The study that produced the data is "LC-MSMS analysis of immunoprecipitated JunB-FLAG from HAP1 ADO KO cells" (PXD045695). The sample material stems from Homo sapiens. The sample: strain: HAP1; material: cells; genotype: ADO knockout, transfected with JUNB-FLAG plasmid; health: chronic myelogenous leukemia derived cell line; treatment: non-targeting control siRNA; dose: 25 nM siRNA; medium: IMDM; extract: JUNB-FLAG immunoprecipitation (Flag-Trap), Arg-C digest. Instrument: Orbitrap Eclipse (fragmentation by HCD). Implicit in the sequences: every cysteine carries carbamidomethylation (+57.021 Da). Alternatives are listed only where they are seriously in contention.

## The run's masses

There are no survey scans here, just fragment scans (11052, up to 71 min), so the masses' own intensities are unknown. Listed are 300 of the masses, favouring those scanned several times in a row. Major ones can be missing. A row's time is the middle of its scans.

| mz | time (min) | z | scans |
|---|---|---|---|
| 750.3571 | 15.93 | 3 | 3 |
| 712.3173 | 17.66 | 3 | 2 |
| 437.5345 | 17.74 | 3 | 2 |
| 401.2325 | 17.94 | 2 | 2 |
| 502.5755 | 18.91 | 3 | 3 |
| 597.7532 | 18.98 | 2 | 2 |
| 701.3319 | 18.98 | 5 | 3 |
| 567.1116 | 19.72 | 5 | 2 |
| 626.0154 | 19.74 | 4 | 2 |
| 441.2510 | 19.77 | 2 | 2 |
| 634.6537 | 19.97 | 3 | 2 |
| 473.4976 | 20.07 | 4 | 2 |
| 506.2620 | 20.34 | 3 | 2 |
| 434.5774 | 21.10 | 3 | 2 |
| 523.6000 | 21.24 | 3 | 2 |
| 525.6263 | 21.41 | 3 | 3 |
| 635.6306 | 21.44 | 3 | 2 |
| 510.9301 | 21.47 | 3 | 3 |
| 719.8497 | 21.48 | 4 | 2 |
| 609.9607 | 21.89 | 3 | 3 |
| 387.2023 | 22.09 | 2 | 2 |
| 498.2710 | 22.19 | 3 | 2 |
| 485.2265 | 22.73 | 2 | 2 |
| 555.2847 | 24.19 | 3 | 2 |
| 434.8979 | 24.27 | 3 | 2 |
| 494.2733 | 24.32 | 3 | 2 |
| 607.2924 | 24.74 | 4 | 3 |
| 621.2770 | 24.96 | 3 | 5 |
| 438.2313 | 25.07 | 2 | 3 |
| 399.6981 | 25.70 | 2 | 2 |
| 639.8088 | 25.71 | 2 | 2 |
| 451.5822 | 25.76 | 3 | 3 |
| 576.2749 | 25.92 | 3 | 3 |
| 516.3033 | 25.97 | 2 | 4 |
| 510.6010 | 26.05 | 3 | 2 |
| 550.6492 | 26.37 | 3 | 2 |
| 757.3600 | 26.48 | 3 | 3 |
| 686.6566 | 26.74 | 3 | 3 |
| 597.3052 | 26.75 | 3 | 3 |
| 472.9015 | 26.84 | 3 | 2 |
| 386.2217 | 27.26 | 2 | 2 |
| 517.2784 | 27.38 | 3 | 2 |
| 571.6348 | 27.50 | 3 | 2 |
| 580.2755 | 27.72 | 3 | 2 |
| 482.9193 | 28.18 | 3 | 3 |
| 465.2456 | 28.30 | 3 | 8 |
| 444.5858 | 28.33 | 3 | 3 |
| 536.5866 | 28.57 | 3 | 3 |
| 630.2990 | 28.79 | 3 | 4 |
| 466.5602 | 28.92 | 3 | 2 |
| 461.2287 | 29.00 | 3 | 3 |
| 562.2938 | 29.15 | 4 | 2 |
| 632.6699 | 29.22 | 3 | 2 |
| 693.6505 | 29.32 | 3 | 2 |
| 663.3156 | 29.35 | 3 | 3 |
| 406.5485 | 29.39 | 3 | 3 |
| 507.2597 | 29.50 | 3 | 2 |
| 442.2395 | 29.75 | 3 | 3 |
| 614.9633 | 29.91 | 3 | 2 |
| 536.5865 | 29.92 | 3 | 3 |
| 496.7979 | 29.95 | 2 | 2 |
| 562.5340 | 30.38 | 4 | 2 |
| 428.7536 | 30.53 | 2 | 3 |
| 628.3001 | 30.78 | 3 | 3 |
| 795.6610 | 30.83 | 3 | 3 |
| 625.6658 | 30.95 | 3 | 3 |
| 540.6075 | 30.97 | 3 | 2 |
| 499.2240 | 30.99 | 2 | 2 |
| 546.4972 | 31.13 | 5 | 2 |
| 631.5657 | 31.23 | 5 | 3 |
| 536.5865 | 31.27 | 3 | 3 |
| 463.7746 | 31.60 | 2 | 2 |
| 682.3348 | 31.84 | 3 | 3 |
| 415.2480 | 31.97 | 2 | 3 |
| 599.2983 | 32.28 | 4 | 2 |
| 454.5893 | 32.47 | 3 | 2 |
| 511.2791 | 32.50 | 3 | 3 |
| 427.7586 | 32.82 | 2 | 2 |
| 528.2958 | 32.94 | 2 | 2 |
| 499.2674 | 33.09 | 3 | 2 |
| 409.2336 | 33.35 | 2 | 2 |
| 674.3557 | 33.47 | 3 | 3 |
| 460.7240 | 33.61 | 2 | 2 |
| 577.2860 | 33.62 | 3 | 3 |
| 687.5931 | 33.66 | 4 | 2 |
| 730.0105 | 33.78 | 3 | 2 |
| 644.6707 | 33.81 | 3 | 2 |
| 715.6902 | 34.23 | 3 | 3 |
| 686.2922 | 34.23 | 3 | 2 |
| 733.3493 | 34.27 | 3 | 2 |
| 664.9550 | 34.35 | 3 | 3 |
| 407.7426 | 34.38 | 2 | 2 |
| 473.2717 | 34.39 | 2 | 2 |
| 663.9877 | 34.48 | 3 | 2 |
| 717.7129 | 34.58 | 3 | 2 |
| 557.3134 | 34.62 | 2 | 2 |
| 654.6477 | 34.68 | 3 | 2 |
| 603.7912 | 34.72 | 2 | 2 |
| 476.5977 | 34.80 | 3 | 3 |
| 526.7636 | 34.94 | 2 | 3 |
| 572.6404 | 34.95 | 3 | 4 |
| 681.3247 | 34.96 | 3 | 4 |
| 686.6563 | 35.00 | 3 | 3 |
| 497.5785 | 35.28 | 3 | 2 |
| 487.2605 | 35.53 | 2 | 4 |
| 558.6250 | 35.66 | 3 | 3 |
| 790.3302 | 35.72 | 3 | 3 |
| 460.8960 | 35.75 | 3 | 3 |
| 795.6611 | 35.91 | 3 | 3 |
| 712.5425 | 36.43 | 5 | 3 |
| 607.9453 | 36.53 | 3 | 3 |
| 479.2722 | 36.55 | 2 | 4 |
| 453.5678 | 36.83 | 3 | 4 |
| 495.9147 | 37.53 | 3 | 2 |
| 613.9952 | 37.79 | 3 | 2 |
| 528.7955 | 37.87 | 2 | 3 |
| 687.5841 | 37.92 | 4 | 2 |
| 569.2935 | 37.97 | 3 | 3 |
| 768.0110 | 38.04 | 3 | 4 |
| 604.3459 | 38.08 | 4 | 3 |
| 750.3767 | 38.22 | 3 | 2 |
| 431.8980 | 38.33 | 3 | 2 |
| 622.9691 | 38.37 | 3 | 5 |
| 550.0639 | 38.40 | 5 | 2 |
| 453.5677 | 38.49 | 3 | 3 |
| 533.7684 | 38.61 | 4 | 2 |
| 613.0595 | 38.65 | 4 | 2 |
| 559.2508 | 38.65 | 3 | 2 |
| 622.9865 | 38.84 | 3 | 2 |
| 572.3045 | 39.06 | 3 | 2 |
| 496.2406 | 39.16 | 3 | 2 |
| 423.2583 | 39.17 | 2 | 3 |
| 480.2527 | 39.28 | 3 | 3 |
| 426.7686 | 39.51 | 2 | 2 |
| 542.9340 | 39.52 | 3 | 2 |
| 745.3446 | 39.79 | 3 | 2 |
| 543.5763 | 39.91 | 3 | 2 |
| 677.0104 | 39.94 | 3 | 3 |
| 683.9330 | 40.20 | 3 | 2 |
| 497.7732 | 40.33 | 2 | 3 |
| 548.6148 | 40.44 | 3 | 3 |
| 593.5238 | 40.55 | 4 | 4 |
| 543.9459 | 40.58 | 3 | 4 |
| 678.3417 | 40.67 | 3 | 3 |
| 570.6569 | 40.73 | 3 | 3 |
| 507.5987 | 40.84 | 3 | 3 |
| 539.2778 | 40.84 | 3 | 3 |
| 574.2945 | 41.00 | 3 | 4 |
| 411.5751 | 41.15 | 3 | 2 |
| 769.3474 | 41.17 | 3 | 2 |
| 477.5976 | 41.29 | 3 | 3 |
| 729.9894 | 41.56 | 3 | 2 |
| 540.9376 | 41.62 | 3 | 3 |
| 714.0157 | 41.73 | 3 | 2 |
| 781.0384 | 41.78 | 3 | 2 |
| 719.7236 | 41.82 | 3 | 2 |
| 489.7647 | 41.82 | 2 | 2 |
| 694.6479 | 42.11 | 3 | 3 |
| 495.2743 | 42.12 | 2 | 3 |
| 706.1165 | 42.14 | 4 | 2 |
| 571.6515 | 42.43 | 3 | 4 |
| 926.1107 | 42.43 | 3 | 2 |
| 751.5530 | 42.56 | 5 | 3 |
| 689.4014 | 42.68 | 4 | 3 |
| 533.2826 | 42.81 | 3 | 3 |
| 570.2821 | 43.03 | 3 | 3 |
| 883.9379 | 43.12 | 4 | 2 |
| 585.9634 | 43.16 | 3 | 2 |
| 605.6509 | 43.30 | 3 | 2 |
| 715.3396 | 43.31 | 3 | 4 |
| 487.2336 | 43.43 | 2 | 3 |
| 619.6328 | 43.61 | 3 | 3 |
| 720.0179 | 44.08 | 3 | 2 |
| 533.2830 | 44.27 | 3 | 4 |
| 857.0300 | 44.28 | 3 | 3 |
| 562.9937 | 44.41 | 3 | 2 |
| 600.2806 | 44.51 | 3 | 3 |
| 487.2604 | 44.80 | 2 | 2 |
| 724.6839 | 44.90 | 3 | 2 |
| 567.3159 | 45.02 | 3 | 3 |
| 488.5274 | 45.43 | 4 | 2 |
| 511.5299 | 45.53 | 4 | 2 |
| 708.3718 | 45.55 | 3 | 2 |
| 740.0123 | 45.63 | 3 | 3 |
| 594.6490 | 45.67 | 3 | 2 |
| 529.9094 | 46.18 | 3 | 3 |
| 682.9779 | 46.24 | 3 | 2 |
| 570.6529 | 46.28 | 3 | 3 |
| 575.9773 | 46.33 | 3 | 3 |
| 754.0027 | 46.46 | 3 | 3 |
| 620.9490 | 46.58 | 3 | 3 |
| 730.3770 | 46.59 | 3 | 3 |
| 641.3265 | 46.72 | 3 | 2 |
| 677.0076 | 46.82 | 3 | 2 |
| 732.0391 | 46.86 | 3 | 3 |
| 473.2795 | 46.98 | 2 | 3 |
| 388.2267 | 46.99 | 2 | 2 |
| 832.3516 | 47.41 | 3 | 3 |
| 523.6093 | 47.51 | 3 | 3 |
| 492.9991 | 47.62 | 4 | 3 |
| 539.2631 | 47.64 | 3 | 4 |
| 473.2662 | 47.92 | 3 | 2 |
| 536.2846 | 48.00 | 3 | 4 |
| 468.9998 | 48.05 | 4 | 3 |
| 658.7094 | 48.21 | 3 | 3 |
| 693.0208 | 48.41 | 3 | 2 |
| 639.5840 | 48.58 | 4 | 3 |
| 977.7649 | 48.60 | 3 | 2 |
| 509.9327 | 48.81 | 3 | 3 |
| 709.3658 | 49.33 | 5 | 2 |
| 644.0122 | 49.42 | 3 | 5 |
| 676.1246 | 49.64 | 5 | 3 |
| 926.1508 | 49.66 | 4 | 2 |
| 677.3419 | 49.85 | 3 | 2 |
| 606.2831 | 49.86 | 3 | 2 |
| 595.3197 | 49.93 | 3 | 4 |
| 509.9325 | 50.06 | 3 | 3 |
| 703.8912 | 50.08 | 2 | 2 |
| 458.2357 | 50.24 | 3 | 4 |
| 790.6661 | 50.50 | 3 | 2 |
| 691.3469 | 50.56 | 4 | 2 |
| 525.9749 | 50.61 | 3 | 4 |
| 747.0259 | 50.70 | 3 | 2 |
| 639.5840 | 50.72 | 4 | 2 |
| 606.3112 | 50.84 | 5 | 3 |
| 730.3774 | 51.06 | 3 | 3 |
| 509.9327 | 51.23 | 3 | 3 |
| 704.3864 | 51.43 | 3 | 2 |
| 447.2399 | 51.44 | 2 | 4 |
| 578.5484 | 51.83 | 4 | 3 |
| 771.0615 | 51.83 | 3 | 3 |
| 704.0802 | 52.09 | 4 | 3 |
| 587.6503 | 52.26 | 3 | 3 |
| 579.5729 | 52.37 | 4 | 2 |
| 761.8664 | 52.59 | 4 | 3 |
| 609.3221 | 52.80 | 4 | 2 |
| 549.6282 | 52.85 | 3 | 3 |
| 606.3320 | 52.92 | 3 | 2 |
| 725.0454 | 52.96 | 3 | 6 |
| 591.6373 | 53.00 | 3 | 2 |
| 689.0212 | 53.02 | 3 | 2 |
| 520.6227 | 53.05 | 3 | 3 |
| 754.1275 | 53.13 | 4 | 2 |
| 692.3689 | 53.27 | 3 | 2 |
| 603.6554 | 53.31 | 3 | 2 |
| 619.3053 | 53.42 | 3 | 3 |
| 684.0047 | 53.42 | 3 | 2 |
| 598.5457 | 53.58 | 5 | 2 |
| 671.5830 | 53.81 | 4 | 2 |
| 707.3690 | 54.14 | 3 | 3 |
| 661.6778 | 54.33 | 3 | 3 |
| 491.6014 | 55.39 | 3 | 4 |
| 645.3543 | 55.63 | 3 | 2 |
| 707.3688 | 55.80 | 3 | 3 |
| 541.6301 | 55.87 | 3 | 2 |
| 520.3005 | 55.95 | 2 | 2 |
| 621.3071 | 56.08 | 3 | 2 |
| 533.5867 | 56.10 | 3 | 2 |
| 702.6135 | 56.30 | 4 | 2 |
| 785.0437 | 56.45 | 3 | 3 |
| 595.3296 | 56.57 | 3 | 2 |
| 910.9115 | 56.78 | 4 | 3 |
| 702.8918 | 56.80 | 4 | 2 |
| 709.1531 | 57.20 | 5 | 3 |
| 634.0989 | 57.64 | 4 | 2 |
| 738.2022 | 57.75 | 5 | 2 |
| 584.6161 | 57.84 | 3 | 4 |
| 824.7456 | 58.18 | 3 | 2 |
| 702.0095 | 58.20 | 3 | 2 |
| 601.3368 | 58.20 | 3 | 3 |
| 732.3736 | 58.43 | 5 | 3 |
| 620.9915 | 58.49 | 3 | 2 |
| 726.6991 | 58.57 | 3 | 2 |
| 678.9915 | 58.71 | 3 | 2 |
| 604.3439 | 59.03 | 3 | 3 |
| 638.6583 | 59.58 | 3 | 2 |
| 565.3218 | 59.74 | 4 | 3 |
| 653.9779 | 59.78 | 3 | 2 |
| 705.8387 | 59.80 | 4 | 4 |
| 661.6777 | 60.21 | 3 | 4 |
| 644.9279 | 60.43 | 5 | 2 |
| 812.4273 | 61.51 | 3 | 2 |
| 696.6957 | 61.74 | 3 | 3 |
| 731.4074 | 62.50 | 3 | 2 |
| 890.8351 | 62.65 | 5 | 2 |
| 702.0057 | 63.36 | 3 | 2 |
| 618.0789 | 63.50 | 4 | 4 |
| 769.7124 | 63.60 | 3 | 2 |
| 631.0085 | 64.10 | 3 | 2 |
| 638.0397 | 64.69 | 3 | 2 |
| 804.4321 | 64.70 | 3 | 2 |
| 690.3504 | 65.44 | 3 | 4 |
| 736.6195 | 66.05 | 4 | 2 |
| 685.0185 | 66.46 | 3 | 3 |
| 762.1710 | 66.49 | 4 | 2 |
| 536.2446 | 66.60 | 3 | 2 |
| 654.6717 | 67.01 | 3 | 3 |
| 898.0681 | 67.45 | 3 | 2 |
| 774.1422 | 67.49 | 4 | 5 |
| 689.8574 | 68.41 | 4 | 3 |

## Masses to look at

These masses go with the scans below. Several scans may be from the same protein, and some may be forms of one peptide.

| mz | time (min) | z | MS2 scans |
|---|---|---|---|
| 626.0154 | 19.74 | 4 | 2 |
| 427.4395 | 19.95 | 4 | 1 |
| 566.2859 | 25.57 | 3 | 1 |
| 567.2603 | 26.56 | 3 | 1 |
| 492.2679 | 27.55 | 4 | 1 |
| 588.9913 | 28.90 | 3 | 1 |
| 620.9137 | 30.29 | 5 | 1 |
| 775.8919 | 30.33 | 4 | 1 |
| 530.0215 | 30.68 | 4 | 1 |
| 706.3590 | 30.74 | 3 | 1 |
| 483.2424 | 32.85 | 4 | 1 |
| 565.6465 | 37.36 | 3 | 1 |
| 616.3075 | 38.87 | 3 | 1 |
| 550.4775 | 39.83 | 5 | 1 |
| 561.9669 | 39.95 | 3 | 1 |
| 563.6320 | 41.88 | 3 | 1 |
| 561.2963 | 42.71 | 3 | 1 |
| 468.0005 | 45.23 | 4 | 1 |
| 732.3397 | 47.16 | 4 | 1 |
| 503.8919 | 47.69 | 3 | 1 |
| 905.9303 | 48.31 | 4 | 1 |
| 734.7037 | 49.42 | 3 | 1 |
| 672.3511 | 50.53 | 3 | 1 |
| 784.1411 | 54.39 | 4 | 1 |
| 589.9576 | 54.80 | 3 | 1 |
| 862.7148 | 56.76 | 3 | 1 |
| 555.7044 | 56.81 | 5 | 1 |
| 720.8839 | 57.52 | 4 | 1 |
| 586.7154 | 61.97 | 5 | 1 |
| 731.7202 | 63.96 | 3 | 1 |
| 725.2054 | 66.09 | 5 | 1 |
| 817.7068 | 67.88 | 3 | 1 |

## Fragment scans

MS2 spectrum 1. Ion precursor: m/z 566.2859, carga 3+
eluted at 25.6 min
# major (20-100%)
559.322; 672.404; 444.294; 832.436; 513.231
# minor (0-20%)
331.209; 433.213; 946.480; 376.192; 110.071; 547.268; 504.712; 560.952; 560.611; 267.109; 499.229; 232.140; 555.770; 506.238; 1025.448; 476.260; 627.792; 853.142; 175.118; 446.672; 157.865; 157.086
Candidate sequences:
  HEKVQENCIDLVGR - near certain
Marked peaks: 110.071 (imm. H), 175.118 (y1), 232.140 (y2), 267.109 (b2), 331.209 (y3), 376.192 (b6++), 433.213 (b7++), 444.294 (y4), 476.260 (b4-H2O), 504.712 (b8-NH3++), 513.231 (b8++), 559.322 (y5), 560.611 (prec-NH3+++), 672.404 (y6), 832.436 (y7), 946.480 (y8), 1025.448 (b8)

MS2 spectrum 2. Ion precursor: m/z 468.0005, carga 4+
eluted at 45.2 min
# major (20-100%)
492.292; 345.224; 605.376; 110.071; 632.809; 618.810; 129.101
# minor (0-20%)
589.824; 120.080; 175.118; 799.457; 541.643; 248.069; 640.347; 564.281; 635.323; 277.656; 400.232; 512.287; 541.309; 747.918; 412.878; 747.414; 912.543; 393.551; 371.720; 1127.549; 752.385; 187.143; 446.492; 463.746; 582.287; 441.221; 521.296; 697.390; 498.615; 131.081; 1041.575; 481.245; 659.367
Candidate sequences:
  SCKTLTHEIGHIFGLR - near certain
Marked peaks: 110.071 (imm. H), 120.080 (imm. F), 175.118 (y1), 248.069 (b2), 345.224 (y3), 371.720 (y6++), 393.551 (y10+++), 400.232 (y7++), 463.746 (prec-NH3++++), 492.292 (y4), 498.615 (y13+++), 512.287 (y9-H2O++), 521.296 (y9++), 541.309 (y14+++), 541.643 (y14+++ M+1), 564.281 (b10++), 589.824 (y10++), 605.376 (y5), 632.809 (b11++), 640.347 (y11++), 747.414 (y13++), 747.918 (y13++ M+1), 799.457 (y7), 912.543 (y8), 1041.575 (y9), 1127.549 (b10)

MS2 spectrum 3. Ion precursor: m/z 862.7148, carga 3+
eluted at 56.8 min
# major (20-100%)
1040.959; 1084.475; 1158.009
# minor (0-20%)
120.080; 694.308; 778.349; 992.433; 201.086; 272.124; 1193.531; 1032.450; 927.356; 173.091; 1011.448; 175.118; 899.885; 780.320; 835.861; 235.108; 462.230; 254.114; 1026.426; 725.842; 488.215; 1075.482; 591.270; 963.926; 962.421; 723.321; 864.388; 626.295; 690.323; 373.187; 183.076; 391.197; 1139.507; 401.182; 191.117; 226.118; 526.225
Candidate sequences:
  EAAFSPGQQDWSRDFCIEASER - near certain
Marked peaks: 120.080 (imm. F), 173.091 (a2), 175.118 (y1), 183.076 (b2-H2O), 201.086 (b2), 235.108 (int FS), 254.114 (b3-H2O), 272.124 (b3), 373.187 (y3-H2O), 391.197 (y3), 401.182 (b4-H2O), 462.230 (y4), 488.215 (b5-H2O), 526.225 (int PGQQD), 591.270 (y5), 778.349 (y12++), 835.861 (y13++), 864.388 (y7), 899.885 (y14++), 963.926 (y15++), 992.433 (y16++), 1011.448 (y8), 1032.450 (y17-NH3++), 1040.959 (y17++), 1075.482 (y18-H2O++), 1084.475 (y18++), 1158.009 (y19++), 1193.531 (y20++)

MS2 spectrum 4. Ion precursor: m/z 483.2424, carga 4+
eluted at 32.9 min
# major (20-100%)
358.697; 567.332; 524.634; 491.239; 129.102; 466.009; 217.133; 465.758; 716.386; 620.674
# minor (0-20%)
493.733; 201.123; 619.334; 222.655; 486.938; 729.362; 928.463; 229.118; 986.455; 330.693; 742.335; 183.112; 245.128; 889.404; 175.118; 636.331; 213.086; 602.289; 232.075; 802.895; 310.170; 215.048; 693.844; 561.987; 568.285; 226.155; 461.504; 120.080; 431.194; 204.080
Candidate sequences:
  LDPFADGGKTPDPKMNAR - near certain
Marked peaks: 120.080 (imm. F), 175.118 (y1), 201.123 (a2), 229.118 (b2), 310.170 (y5++), 358.697 (y6++), 431.194 (int DPFA), 491.239 (y4), 619.334 (y5), 636.331 (y12++), 693.844 (y13++), 716.386 (y6), 729.362 (y14++), 802.895 (y15++), 928.463 (y8)

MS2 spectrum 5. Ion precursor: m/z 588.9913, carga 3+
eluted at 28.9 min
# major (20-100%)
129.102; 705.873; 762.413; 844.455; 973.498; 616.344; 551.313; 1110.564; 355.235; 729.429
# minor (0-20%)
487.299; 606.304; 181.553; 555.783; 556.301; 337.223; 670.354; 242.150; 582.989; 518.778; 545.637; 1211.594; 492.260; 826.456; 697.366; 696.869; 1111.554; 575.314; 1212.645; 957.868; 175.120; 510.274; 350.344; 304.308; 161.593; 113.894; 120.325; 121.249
Candidate sequences:
  [Acetyl]-AKIAKTHEDIEAQIR - very likely
  AK[Acetyl]IAKTHEDIEAQIR - long shot
Marked peaks for the first candidate: 175.120 (y1), 242.150 (b2), 337.223 (b3-H2O), 355.235 (b3), 487.299 (y4), 518.778 (b9++), 551.313 (y14+++), 555.783 (y9++), 575.314 (b10++), 582.989 (prec-H2O+++), 606.304 (y10++), 616.344 (y5), 670.354 (y11++), 696.869 (y12-H2O++), 697.366 (y12-NH3++), 705.873 (y12++), 729.429 (y6), 762.413 (y13++), 826.456 (y14++), 844.455 (y7), 973.498 (y8), 1110.564 (y9), 1211.594 (y10)

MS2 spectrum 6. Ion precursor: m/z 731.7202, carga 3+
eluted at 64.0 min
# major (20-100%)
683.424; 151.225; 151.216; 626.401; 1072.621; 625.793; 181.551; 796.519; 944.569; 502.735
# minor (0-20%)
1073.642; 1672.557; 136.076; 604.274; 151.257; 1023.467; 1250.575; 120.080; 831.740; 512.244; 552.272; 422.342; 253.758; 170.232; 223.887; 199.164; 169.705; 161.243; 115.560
Candidate sequences:
  QRGDFPGTYVEFLGPVALAR - very likely
Marked peaks: 120.080 (imm. F), 136.076 (imm. Y), 502.735 (b9-H2O++), 552.272 (b10-H2O++), 604.274 (b5), 625.793 (b11++), 626.401 (y6), 683.424 (y7), 796.519 (y8), 1072.621 (y10), 1250.575 (b11)

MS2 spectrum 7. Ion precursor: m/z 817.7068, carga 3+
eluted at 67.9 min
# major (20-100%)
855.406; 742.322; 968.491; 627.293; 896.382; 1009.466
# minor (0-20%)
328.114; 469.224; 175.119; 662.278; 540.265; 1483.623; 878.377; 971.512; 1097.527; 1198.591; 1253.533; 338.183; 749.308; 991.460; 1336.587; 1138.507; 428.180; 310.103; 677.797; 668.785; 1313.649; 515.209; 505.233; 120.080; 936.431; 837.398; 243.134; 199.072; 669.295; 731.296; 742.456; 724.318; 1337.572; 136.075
Candidate sequences:
  SPSQDFSFIEDTEILDSAMYR - near certain
Marked peaks: 120.080 (imm. F), 136.075 (imm. Y), 175.119 (y1), 243.134 (int IE), 338.183 (y2), 428.180 (int PSQD), 469.224 (y3), 505.233 (int FIED), 515.209 (b5), 540.265 (y4), 627.293 (y5), 662.278 (b6), 724.318 (y6-H2O), 731.296 (b7-H2O), 742.322 (y6), 749.308 (b7), 837.398 (y7-H2O), 855.406 (y7), 878.377 (b8-H2O), 896.382 (b8), 968.491 (y8), 991.460 (b9-H2O), 1009.466 (b9), 1097.527 (y9), 1138.507 (b10), 1198.591 (y10), 1253.533 (b11), 1336.587 (b12-H2O), 1337.572 (b12-NH3), 1483.623 (b13)

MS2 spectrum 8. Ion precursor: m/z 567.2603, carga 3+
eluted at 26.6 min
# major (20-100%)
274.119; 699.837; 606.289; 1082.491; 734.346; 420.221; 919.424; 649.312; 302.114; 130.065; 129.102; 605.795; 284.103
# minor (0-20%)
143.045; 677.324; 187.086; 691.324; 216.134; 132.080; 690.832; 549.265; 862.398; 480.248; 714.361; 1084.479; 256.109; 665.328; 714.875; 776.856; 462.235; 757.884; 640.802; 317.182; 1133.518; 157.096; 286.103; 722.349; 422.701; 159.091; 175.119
Candidate sequences:
  DWTSKYGQGAGEGSTR - near certain
Marked peaks: 159.091 (imm. W), 175.119 (y1), 216.134 (int SK), 274.119 (a2), 284.103 (b2-H2O), 302.114 (b2), 317.182 (int TSK), 420.221 (y4), 422.701 (y9-H2O++), 480.248 (int TSKY), 549.265 (y5), 605.795 (y12++), 606.289 (y6), 640.802 (y13-NH3++), 649.312 (y13++), 677.324 (y7), 690.832 (y14-H2O++), 691.324 (y14-NH3++), 699.837 (y14++), 734.346 (y8), 862.398 (y9), 919.424 (y10), 1082.491 (y11)

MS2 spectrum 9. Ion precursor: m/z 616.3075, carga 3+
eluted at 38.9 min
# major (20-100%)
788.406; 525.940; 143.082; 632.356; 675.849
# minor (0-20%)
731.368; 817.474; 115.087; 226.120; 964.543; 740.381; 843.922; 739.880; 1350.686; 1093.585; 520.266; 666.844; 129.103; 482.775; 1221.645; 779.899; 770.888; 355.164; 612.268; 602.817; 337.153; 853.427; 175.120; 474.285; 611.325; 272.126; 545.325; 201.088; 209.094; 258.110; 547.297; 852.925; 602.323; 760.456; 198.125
Candidate sequences:
  AAEPQEQEFGKSAWIR - near certain
Marked peaks: 115.087 (a2), 143.082 (b2), 175.120 (y1), 198.125 (int PQ-CO), 201.088 (int AE), 226.120 (int PQ), 258.110 (int QE), 272.126 (b3), 337.153 (int EPQ-H2O), 355.164 (int EPQ), 474.285 (y3), 482.775 (y8++), 525.940 (y13+++), 545.325 (y4), 547.297 (y9++), 602.323 (y10-H2O++), 602.817 (y10-NH3++), 611.325 (y10++), 612.268 (int PQEQE), 632.356 (y5), 666.844 (y11-H2O++), 675.849 (y11++), 731.368 (y12-NH3++), 739.880 (y12++), 740.381 (y12++ M+1), 760.456 (y6), 779.899 (y13-NH3++), 788.406 (y13++), 817.474 (y7), 843.922 (y14-H2O++), 852.925 (y14++), 853.427 (y14++ M+1), 964.543 (y8), 1093.585 (y9), 1221.645 (y10), 1350.686 (y11)

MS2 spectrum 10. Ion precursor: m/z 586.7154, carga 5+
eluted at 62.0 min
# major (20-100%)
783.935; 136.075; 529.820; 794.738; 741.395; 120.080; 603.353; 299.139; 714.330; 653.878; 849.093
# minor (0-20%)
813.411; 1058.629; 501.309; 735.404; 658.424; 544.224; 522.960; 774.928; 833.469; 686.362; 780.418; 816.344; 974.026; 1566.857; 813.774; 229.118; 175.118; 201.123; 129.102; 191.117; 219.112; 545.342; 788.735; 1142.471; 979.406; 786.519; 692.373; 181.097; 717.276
Candidate sequences:
  FAATTVEEILAKMEQPRKEVLASPDR - toss-up
Marked peaks: 120.080 (imm. F), 175.118 (y1), 191.117 (a2), 219.112 (b2), 780.418 (y20+++)

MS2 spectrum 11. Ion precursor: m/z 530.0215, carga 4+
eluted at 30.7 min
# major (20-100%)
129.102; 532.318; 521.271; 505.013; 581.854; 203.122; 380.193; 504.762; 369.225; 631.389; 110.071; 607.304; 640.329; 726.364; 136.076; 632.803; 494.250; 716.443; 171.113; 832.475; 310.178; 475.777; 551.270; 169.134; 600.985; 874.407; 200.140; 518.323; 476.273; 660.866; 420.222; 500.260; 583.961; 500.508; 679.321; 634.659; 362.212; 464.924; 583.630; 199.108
Candidate sequences:
  TPVAKELNYNLDTHTSTGR - near certain
Marked peaks: 110.071 (imm. H), 136.076 (imm. Y), 171.113 (a2), 199.108 (b2), 380.193 (y7++), 420.222 (y4), 494.250 (y9++), 500.260 (b9-NH3++), 504.762 (y18++++), 505.013 (y18++++ M+1), 521.271 (y5), 551.270 (y10++), 583.630 (y15+++), 583.961 (y15+++ M+1), 607.304 (y16+++), 632.803 (y11++), 640.329 (y17+++), 874.407 (y8)

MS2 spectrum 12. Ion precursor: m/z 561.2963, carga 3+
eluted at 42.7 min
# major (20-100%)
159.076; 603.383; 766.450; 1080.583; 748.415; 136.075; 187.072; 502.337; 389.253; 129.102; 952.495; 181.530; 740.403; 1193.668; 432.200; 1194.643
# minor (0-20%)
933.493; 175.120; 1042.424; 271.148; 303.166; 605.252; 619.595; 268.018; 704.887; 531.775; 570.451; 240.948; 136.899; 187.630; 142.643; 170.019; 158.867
Candidate sequences:
  DASSKIQGEYTLTLR - near certain
Marked peaks: 136.075 (imm. Y), 159.076 (a2), 175.120 (y1), 187.072 (b2), 303.166 (int SSK), 389.253 (y3), 502.337 (y4), 603.383 (y5), 704.887 (y12++), 748.415 (y13++), 766.450 (y6), 1080.583 (y9), 1193.668 (y10)

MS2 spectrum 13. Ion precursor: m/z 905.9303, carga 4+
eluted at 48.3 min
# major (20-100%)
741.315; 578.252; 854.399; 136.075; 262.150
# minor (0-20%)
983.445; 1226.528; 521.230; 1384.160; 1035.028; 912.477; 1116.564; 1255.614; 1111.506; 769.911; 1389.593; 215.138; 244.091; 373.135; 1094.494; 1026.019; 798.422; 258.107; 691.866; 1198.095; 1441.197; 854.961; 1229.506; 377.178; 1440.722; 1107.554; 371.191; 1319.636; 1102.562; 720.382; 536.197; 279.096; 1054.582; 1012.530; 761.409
Candidate sequences:
  EIQGKKAALDEAQGVGLDSTGYYDQEIYGGSDSR - near certain
Marked peaks: 136.075 (imm. Y), 215.138 (a2), 244.091 (int DQ), 258.107 (int QE), 262.150 (y2), 279.096 (int YD), 371.191 (b3), 373.135 (int DQE), 377.178 (y3), 521.230 (y5), 536.197 (int YDQE), 578.252 (y6), 691.866 (b13++), 720.382 (b14++), 741.315 (y7), 769.911 (b15++), 798.422 (b16++), 854.399 (y8), 854.961 (b17++), 912.477 (b18++), 983.445 (y9), 1026.019 (b21-H2O++), 1035.028 (b21++), 1054.582 (b10), 1107.554 (b22-H2O++), 1111.506 (y10), 1116.564 (b22++), 1198.095 (b23++), 1226.528 (y11), 1255.614 (b24++), 1319.636 (b25++), 1384.160 (b26++), 1389.593 (y12)

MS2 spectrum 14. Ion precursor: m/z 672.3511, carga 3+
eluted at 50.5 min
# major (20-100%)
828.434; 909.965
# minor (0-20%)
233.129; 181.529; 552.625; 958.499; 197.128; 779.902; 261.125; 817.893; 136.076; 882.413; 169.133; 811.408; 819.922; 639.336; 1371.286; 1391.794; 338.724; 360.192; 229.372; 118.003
Candidate sequences:
  VPYPGMVNREVLEQVER - very likely
Marked peaks: 136.076 (imm. Y), 169.133 (a2), 197.128 (b2), 233.129 (int PY-CO), 261.125 (int PY), 360.192 (b3), 552.625 (y14+++), 779.902 (y13++), 819.922 (y14-NH3++), 828.434 (y14++), 909.965 (y15++), 958.499 (y16++)

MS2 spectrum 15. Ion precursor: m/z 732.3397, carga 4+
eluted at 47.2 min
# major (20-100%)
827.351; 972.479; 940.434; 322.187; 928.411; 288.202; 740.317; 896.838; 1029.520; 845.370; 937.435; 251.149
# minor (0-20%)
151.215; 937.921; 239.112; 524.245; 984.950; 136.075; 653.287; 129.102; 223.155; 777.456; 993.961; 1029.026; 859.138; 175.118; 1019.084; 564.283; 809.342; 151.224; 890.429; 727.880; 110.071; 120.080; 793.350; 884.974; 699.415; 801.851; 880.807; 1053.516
Candidate sequences:
  YKTYHGDVFSTSSESPSIISSESDFR - very likely
Marked peaks: 110.071 (imm. H), 120.080 (imm. F), 136.075 (imm. Y), 175.118 (y1), 322.187 (y2), 524.245 (y4), 653.287 (y5), 740.317 (y6), 801.851 (b14++), 809.342 (y7-H2O), 827.351 (y7), 845.370 (b15++), 928.411 (b17-H2O++), 940.434 (y8), 984.950 (b18-H2O++), 993.961 (b18++), 1053.516 (y9)

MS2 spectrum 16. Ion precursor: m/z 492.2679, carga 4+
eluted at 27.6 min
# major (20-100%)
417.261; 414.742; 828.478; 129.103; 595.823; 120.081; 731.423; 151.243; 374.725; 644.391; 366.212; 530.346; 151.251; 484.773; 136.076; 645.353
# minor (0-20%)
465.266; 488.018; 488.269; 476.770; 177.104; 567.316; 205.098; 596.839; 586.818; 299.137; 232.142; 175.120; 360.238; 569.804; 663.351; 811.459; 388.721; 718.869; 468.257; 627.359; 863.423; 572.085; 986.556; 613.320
Candidate sequences:
  KNEKYLGFGTPSNLGKGR - near certain
Marked peaks: 120.081 (imm. F), 136.076 (imm. Y), 175.120 (y1), 177.104 (int GF-CO), 205.098 (int GF), 232.142 (y2), 299.137 (int PSN), 360.238 (y3), 366.212 (y7++), 388.721 (b6++), 414.742 (y8++), 417.261 (y4), 465.266 (y9++), 484.773 (y10-H2O++), 488.018 (prec-NH3++++), 488.269 (prec-NH3++++ M+1), 530.346 (y5), 567.316 (y11++), 569.804 (b10++), 586.818 (y12-H2O++), 595.823 (y12++), 627.359 (y6-NH3), 644.391 (y6), 663.351 (b5), 718.869 (b13++), 731.423 (y7), 828.478 (y8), 986.556 (y10)

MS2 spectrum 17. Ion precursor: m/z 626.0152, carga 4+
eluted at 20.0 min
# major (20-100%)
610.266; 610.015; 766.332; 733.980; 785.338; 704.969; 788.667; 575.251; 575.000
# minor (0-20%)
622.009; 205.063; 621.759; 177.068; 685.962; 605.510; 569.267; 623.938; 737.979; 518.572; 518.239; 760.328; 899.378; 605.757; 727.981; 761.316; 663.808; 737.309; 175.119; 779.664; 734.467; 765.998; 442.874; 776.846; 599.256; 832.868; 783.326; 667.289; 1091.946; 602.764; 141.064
Candidate sequences:
  M[Oxidation]GPSGGEGMEPERRDSQDGSSYR - very likely
Marked peaks: 141.064 (b2-CH4SO), 175.119 (y1), 177.068 (a2), 205.063 (b2), 442.874 (y11+++), 518.239 (y13+++), 518.572 (y13+++ M+1), 569.267 (y5), 575.000 (y21++++), 575.251 (y21++++ M+1), 610.015 (prec-CH4SO++++), 610.266 (prec-CH4SO++++ M+1), 621.759 (prec-NH3++++), 622.009 (prec-NH3++++ M+1), 623.938 (y16+++), 663.808 (y11++), 685.962 (y18+++), 704.969 (y19+++), 733.980 (y20+++), 766.332 (y21+++), 785.338 (y22+++), 832.868 (y14-NH3++), 899.378 (y8), 1091.946 (y20-NH3++)

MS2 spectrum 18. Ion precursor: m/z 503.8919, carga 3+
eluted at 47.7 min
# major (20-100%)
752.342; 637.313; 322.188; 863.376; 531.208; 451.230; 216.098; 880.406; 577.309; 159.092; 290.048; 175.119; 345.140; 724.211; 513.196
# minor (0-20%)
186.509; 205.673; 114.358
Candidate sequences:
  SQEADVQDWEFR - near certain
Marked peaks: 159.092 (imm. W), 175.119 (y1), 216.098 (b2), 322.188 (y2), 345.140 (b3), 451.230 (y3), 513.196 (b5-H2O), 531.208 (b5), 637.313 (y4), 752.342 (y5), 863.376 (y6-NH3), 880.406 (y6)

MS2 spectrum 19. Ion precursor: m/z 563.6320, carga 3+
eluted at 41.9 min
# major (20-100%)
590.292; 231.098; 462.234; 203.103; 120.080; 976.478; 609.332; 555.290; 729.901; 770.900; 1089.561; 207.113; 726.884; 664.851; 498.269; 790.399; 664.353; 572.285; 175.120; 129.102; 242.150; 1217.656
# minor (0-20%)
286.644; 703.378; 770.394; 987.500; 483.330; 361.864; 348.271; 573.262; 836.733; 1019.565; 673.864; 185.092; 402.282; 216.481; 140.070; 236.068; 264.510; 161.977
Candidate sequences:
  TELQKLGESLQSAER - near certain
Marked peaks: 175.120 (y1), 203.103 (a2), 231.098 (b2), 242.150 (int LQ), 286.644 (y5-H2O++), 462.234 (y4), 483.330 (int LQKL), 572.285 (y5-H2O), 573.262 (y5-NH3), 590.292 (y5), 609.332 (y11++), 664.353 (y12-H2O++), 664.851 (y12-NH3++), 703.378 (y6), 729.901 (y13++), 976.478 (y9), 1089.561 (y10), 1217.656 (y11)

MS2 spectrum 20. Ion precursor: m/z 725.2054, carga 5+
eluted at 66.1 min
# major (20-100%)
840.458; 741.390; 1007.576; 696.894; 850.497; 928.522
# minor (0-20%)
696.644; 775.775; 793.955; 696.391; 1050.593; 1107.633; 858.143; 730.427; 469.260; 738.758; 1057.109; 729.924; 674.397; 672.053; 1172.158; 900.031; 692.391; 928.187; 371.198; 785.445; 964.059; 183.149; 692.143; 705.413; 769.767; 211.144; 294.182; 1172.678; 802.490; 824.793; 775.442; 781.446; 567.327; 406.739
Candidate sequences:
  VALRGEDVPLTEQTVSQVLQSAKEQIKWSLLR - near certain
Marked peaks: 183.149 (int PL-CO), 211.144 (int PL), 371.198 (b7++), 469.260 (b9++), 672.053 (y17+++), 674.397 (y5), 729.924 (y12++), 730.427 (y12++ M+1), 738.758 (y19+++), 741.390 (b7), 781.446 (y20+++), 785.445 (y13-NH3++), 793.955 (y13++), 802.490 (y6), 840.458 (b8), 850.497 (y14++), 858.143 (y22+++), 900.031 (y15++), 928.187 (y24+++), 928.522 (y24+++ M+1), 964.059 (y16++), 1007.576 (y17++), 1050.593 (b10), 1057.109 (y18++), 1107.633 (y19++), 1172.678 (y9)

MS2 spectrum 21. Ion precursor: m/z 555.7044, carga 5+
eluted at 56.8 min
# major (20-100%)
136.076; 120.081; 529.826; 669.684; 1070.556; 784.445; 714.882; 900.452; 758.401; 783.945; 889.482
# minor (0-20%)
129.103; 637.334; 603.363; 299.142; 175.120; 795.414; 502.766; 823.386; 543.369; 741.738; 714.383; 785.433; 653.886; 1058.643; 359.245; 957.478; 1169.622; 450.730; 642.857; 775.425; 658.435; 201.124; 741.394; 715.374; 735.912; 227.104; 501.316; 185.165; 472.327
Candidate sequences:
  KKETELLGSFSKNESVPEVEALLAR - very likely
Marked peaks: 120.081 (imm. F), 129.103 (b2++), 175.120 (y1), 359.245 (y3), 472.327 (y4), 543.369 (y5), 889.482 (b16++)

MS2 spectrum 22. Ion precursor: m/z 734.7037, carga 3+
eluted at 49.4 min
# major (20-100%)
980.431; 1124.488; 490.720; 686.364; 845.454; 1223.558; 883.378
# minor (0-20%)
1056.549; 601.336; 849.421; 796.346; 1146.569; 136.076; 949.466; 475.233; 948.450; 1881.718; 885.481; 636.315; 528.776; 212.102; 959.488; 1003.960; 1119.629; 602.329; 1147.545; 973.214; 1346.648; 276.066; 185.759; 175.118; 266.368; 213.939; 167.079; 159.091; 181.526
Candidate sequences:
  LRENCVLSSSPNPFPEISR - very likely
Marked peaks: 175.118 (y1), 528.776 (y9++), 601.336 (y5), 845.454 (y7), 959.488 (y8), 1056.549 (y9), 1146.569 (b10)

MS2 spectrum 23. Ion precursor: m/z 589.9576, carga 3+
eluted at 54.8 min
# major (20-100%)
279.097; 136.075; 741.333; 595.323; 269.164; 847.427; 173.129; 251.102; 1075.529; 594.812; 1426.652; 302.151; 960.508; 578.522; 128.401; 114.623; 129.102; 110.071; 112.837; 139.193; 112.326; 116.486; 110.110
Candidate sequences:
  YDMGILDLGSGDEKVR - very likely
Marked peaks: 136.075 (imm. Y), 251.102 (a2), 279.097 (b2), 302.151 (int MGI), 594.812 (y11++), 847.427 (y8), 960.508 (y9), 1075.529 (y10)

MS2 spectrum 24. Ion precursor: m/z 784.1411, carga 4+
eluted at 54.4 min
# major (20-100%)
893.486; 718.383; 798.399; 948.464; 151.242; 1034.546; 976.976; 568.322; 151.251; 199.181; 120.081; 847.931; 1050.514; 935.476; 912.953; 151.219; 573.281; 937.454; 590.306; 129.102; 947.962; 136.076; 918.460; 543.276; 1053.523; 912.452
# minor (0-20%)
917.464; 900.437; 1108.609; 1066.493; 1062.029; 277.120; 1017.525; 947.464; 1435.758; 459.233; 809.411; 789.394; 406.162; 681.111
Candidate sequences:
  QAGPHVPFTVFEEVCPTESKPEVPQAPR - very likely
Marked peaks: 120.081 (imm. F), 277.120 (int FE), 406.162 (int FEE), 459.233 (b9-H2O++), 543.276 (int PTESK), 568.322 (y5), 573.281 (b6-NH3), 590.306 (b6), 718.383 (y13++), 789.394 (y14-H2O++), 798.399 (y14++), 847.931 (y15++), 893.486 (y8), 912.452 (y16++), 912.953 (y16++ M+1), 917.464 (b9-H2O), 918.460 (b9-H2O M+1), 935.476 (b9), 976.976 (y17++), 1017.525 (b10-NH3), 1034.546 (b10), 1050.514 (y18++), 1108.609 (y10), 1435.758 (y13)

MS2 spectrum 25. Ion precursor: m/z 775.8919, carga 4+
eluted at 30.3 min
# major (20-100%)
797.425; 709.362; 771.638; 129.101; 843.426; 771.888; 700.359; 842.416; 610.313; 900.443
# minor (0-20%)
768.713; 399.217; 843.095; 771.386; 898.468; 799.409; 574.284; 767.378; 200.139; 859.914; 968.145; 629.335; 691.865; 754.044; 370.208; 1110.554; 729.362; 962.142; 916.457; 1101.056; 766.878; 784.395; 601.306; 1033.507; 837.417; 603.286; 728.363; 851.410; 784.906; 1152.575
Candidate sequences:
  AKGSETPGATPGSKIWDPTPSHTPAGAATPGR - very likely
Marked peaks: 200.139 (b2), 370.208 (int PGSK), 399.217 (y9++), 574.284 (b6), 601.306 (y13-H2O++), 610.313 (y13++), 629.335 (y7), 691.865 (b15++), 700.359 (y15-H2O++), 709.362 (y15++), 728.363 (b8), 766.878 (y16++), 767.378 (y16++ M+1), 768.713 (b23+++), 771.386 (prec-H2O++++), 771.638 (prec-NH3++++), 771.888 (prec-NH3++++ M+1), 784.906 (b16++), 797.425 (y9), 842.416 (b17++), 843.095 (y26+++), 843.426 (y26+++ M+1), 851.410 (y17-NH3++), 859.914 (y17++), 898.468 (y10), 900.443 (b10), 916.457 (y18++), 1033.507 (b21++), 1101.056 (y22++), 1152.575 (b23++)

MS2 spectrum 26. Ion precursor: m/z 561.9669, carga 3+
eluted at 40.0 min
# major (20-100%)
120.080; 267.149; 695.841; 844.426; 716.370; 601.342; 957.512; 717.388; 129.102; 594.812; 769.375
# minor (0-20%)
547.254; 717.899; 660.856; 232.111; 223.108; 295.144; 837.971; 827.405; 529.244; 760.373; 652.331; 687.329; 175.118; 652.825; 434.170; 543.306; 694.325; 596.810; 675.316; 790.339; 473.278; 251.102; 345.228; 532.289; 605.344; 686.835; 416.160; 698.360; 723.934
Candidate sequences:
  SYLKEFRDYPPLR - very likely
Marked peaks: 120.080 (imm. F), 175.118 (y1), 223.108 (a2), 251.102 (b2), 532.289 (y8++), 596.810 (y9++), 660.856 (y10++), 717.388 (y11++)

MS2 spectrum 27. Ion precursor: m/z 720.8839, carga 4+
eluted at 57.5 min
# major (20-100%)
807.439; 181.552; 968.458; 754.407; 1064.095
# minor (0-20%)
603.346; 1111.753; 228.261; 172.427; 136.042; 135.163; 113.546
Candidate sequences:
  RPLNLCPICLHKLQCAVGFSIVER - toss-up
Marked peaks: 603.346 (y5), 754.407 (b6), 807.439 (y7)

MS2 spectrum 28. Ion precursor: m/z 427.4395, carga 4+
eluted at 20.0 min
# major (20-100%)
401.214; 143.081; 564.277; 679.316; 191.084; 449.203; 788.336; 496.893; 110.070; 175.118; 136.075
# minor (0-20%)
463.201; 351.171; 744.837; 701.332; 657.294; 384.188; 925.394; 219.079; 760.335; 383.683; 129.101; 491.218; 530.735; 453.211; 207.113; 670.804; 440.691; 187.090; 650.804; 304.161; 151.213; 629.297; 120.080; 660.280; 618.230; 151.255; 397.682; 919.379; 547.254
Candidate sequences:
  SMMGEREGQHYPER - near certain
Marked peaks: 110.070 (imm. H), 136.075 (imm. Y), 175.118 (y1), 191.084 (a2), 219.079 (b2), 304.161 (y2), 351.171 (y5++), 384.188 (y3-NH3), 401.214 (y3), 453.211 (y11+++), 496.893 (y12+++), 547.254 (y4-NH3), 564.277 (y4), 650.804 (y10++), 670.804 (y11-NH3++), 679.316 (y11++), 701.332 (y5), 744.837 (y12++)

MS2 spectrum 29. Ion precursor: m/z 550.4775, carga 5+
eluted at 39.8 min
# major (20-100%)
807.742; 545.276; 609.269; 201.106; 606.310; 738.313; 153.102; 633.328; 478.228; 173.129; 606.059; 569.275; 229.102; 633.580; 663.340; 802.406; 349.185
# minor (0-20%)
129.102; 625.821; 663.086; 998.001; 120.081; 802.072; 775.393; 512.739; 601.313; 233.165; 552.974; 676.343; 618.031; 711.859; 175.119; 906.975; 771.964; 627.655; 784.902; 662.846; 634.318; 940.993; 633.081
Candidate sequences:
  VPMPSNKDYVVRPKWNVEMESSR - very likely
Marked peaks: 175.119 (y1), 349.185 (y3), 478.228 (y4), 609.269 (y5), 738.313 (y6), 775.393 (y19+++), 807.742 (y20+++), 998.001 (y16++)

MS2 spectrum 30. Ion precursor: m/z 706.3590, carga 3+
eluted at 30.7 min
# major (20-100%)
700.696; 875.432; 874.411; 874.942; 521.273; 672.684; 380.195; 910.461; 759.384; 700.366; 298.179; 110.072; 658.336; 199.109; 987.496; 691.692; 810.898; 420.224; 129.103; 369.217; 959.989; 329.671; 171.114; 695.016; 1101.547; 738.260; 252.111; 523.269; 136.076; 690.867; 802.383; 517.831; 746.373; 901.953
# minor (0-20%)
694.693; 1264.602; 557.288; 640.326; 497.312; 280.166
Same neutral mass as scan 11, in a different charge state and at about the same time. Recurring here: that scan's b2, y4, y5, y7++ and y8.
Candidate sequences:
  TPVAKELNYNLDTHTSTGR - near certain
Marked peaks: 110.072 (imm. H), 136.076 (imm. Y), 171.114 (a2), 199.109 (b2), 280.166 (b3-H2O), 298.179 (b3), 329.671 (y6++), 369.217 (b4), 380.195 (y7++), 420.224 (y4), 497.312 (b5), 521.273 (y5), 557.288 (b10-NH3++), 640.326 (y6-H2O), 658.336 (y6), 672.684 (y18+++), 700.366 (prec-H2O+++), 700.696 (prec-NH3+++), 746.373 (y13++), 759.384 (y7), 802.383 (y14-NH3++), 810.898 (y14++), 874.411 (y8), 874.942 (y15++), 901.953 (y16-NH3++), 910.461 (y16++), 959.989 (y17++), 987.496 (y9), 1101.547 (y10), 1264.602 (y11)

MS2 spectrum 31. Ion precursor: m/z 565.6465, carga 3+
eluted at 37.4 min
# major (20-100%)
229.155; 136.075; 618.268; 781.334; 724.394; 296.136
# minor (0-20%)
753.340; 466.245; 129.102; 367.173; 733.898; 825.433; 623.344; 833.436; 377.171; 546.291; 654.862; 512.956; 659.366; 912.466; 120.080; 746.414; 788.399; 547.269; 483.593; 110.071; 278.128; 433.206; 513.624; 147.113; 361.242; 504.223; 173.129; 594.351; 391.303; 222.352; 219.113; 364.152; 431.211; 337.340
Candidate sequences:
  SAHAVKISIEGNKMPL - very likely
Marked peaks: 110.071 (imm. H), 229.155 (y2), 278.128 (b3-H2O), 296.136 (b3), 367.173 (b4), 431.211 (int GNKM), 466.245 (b5), 512.956 (y14+++), 659.366 (y6), 733.898 (b14++), 788.399 (y7)

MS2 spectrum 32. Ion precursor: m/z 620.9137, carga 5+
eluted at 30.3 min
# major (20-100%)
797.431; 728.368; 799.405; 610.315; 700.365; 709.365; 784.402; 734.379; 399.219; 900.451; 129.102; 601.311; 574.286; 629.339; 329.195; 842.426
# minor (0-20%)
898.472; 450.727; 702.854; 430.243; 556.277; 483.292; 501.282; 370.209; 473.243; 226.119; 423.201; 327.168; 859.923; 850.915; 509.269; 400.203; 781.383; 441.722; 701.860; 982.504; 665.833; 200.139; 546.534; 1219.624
The same neutral mass as scan 25, at another charge and at about the same time. Shared peaks include that scan's b17++, y7, y9, y9++, y10, y13++, y15++ and y17++.
Candidate sequences:
  AKGSETPGATPGSKIWDPTPSHTPAGAATPGR - near certain
Marked peaks: 200.139 (b2), 226.119 (int PGA), 327.168 (b4-NH3), 329.195 (y3), 370.209 (int PGSK), 399.219 (y9++), 400.203 (b9++), 423.201 (int TPSH), 430.243 (y4), 441.722 (b10-H2O++), 450.727 (b10++), 483.292 (int PGSKI), 501.282 (y5), 509.269 (y11-H2O++), 556.277 (b6-H2O), 574.286 (b6), 601.311 (y13-H2O++), 610.315 (y13++), 629.339 (y7), 700.365 (a8), 709.365 (y15++), 728.368 (b8), 734.379 (y22+++), 781.383 (b9-H2O), 797.431 (y9), 799.405 (b9), 842.426 (b17++), 850.915 (y17-H2O++), 859.923 (y17++), 898.472 (y10), 900.451 (b10), 1219.624 (y13)

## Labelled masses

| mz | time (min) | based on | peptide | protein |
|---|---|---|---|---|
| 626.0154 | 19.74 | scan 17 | M[Oxidation]GPSGGEGMEPERRDSQDGSSYR | LASP1 |
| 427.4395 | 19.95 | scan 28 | SMMGEREGQHYPER | SAFB |
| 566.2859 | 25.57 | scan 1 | HEKVQENCIDLVGR | SF3B1 |
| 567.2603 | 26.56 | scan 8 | DWTSKYGQGAGEGSTR | TNKS1BP1 |
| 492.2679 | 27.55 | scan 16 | KNEKYLGFGTPSNLGKGR | CLPX |
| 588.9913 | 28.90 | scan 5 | [Acetyl]-AKIAKTHEDIEAQIR (site uncertain) | SF3B1 |
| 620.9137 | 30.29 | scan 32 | AKGSETPGATPGSKIWDPTPSHTPAGAATPGR | SF3B1 |
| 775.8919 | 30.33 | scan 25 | AKGSETPGATPGSKIWDPTPSHTPAGAATPGR | SF3B1 |
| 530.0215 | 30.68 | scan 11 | TPVAKELNYNLDTHTSTGR | DIAPH3 |
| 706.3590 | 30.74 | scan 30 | TPVAKELNYNLDTHTSTGR | DIAPH3 |
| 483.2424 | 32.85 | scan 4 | LDPFADGGKTPDPKMNAR | SF3B1 |
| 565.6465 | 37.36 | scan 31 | SAHAVKISIEGNKMPL | IWS1 |
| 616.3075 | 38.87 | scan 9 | AAEPQEQEFGKSAWIR | TNKS1BP1 |
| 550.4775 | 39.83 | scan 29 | VPMPSNKDYVVRPKWNVEMESSR | IWS1 |
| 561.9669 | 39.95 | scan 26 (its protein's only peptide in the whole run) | SYLKEFRDYPPLR | TECR (rests on one peptide) |
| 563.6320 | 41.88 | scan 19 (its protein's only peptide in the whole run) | TELQKLGESLQSAER | KIF20A (rests on one peptide) |
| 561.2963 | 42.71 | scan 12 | DASSKIQGEYTLTLR | PIK3R2 |
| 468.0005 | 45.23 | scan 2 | SCKTLTHEIGHIFGLR | AMZ2 |
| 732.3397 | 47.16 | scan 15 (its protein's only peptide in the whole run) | YKTYHGDVFSTSSESPSIISSESDFR | PTPN13 (rests on one peptide) |
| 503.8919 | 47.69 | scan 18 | SQEADVQDWEFR | TNKS1BP1 |
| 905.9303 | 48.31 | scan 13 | EIQGKKAALDEAQGVGLDSTGYYDQEIYGGSDSR | SF3B1 |
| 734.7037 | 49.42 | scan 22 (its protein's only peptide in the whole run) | LRENCVLSSSPNPFPEISR | ZNF8 (rests on one peptide) |
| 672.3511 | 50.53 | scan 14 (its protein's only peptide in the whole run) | VPYPGMVNREVLEQVER | YES1 (rests on one peptide) |
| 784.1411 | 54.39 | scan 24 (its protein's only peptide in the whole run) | QAGPHVPFTVFEEVCPTESKPEVPQAPR | ESPL1 (rests on one peptide) |
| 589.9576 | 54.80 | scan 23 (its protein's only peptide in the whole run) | YDMGILDLGSGDEKVR | SBNO1 (rests on one peptide) |
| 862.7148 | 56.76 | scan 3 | EAAFSPGQQDWSRDFCIEASER | TNKS1BP1 |
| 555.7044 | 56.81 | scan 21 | KKETELLGSFSKNESVPEVEALLAR | DIAPH3 |
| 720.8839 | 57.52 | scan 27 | RPLNLCPICLHKLQCAVGFSIVER (uncertain) | AMZ2, if the peptide is right |
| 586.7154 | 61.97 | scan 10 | FAATTVEEILAKMEQPRKEVLASPDR (uncertain) | TNKS1BP1, if the peptide is right |
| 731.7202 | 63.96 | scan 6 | QRGDFPGTYVEFLGPVALAR | PIK3R2 |
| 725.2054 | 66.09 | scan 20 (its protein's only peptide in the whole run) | VALRGEDVPLTEQTVSQVLQSAKEQIKWSLLR | COPZ1 (rests on one peptide) |
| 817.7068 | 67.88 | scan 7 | SPSQDFSFIEDTEILDSAMYR | TNKS1BP1 |

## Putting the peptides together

- Scans 1, 4, 5, 13, 25 and 32: 5 peptides of Splicing factor 3B subunit 1 (SF3B1, O75533). These scans cover residues 2-50, 133-150, 239-270 and 1028-1041 of its 1304 residues.
- Scans 3, 7, 8, 9 and 18: 5 peptides of 182 kDa tankyrase-1-binding protein (TNKS1BP1, Q9C0C2). These scans cover residues 773-788, 836-847, 944-959, 1099-1120 and 1552-1572 of its 1729 residues. Scan 10 may belong here too.
- Scans 6 and 12: 2 peptides of Phosphatidylinositol 3-kinase regulatory subunit beta (PIK3R2, O00459). These scans cover residues 66-85 and 356-370 of its 728 residues.
- Scans 11, 21 and 30: 2 peptides of Protein diaphanous homolog 3 (DIAPH3, Q9NSV4). These scans cover residues 1130-1148 and 1165-1189 of its 1193 residues.
- Scans 29 and 31: 2 peptides of Protein IWS1 homolog (IWS1, Q96ST2). These scans cover residues 754-776 and 804-819 of its 819 residues.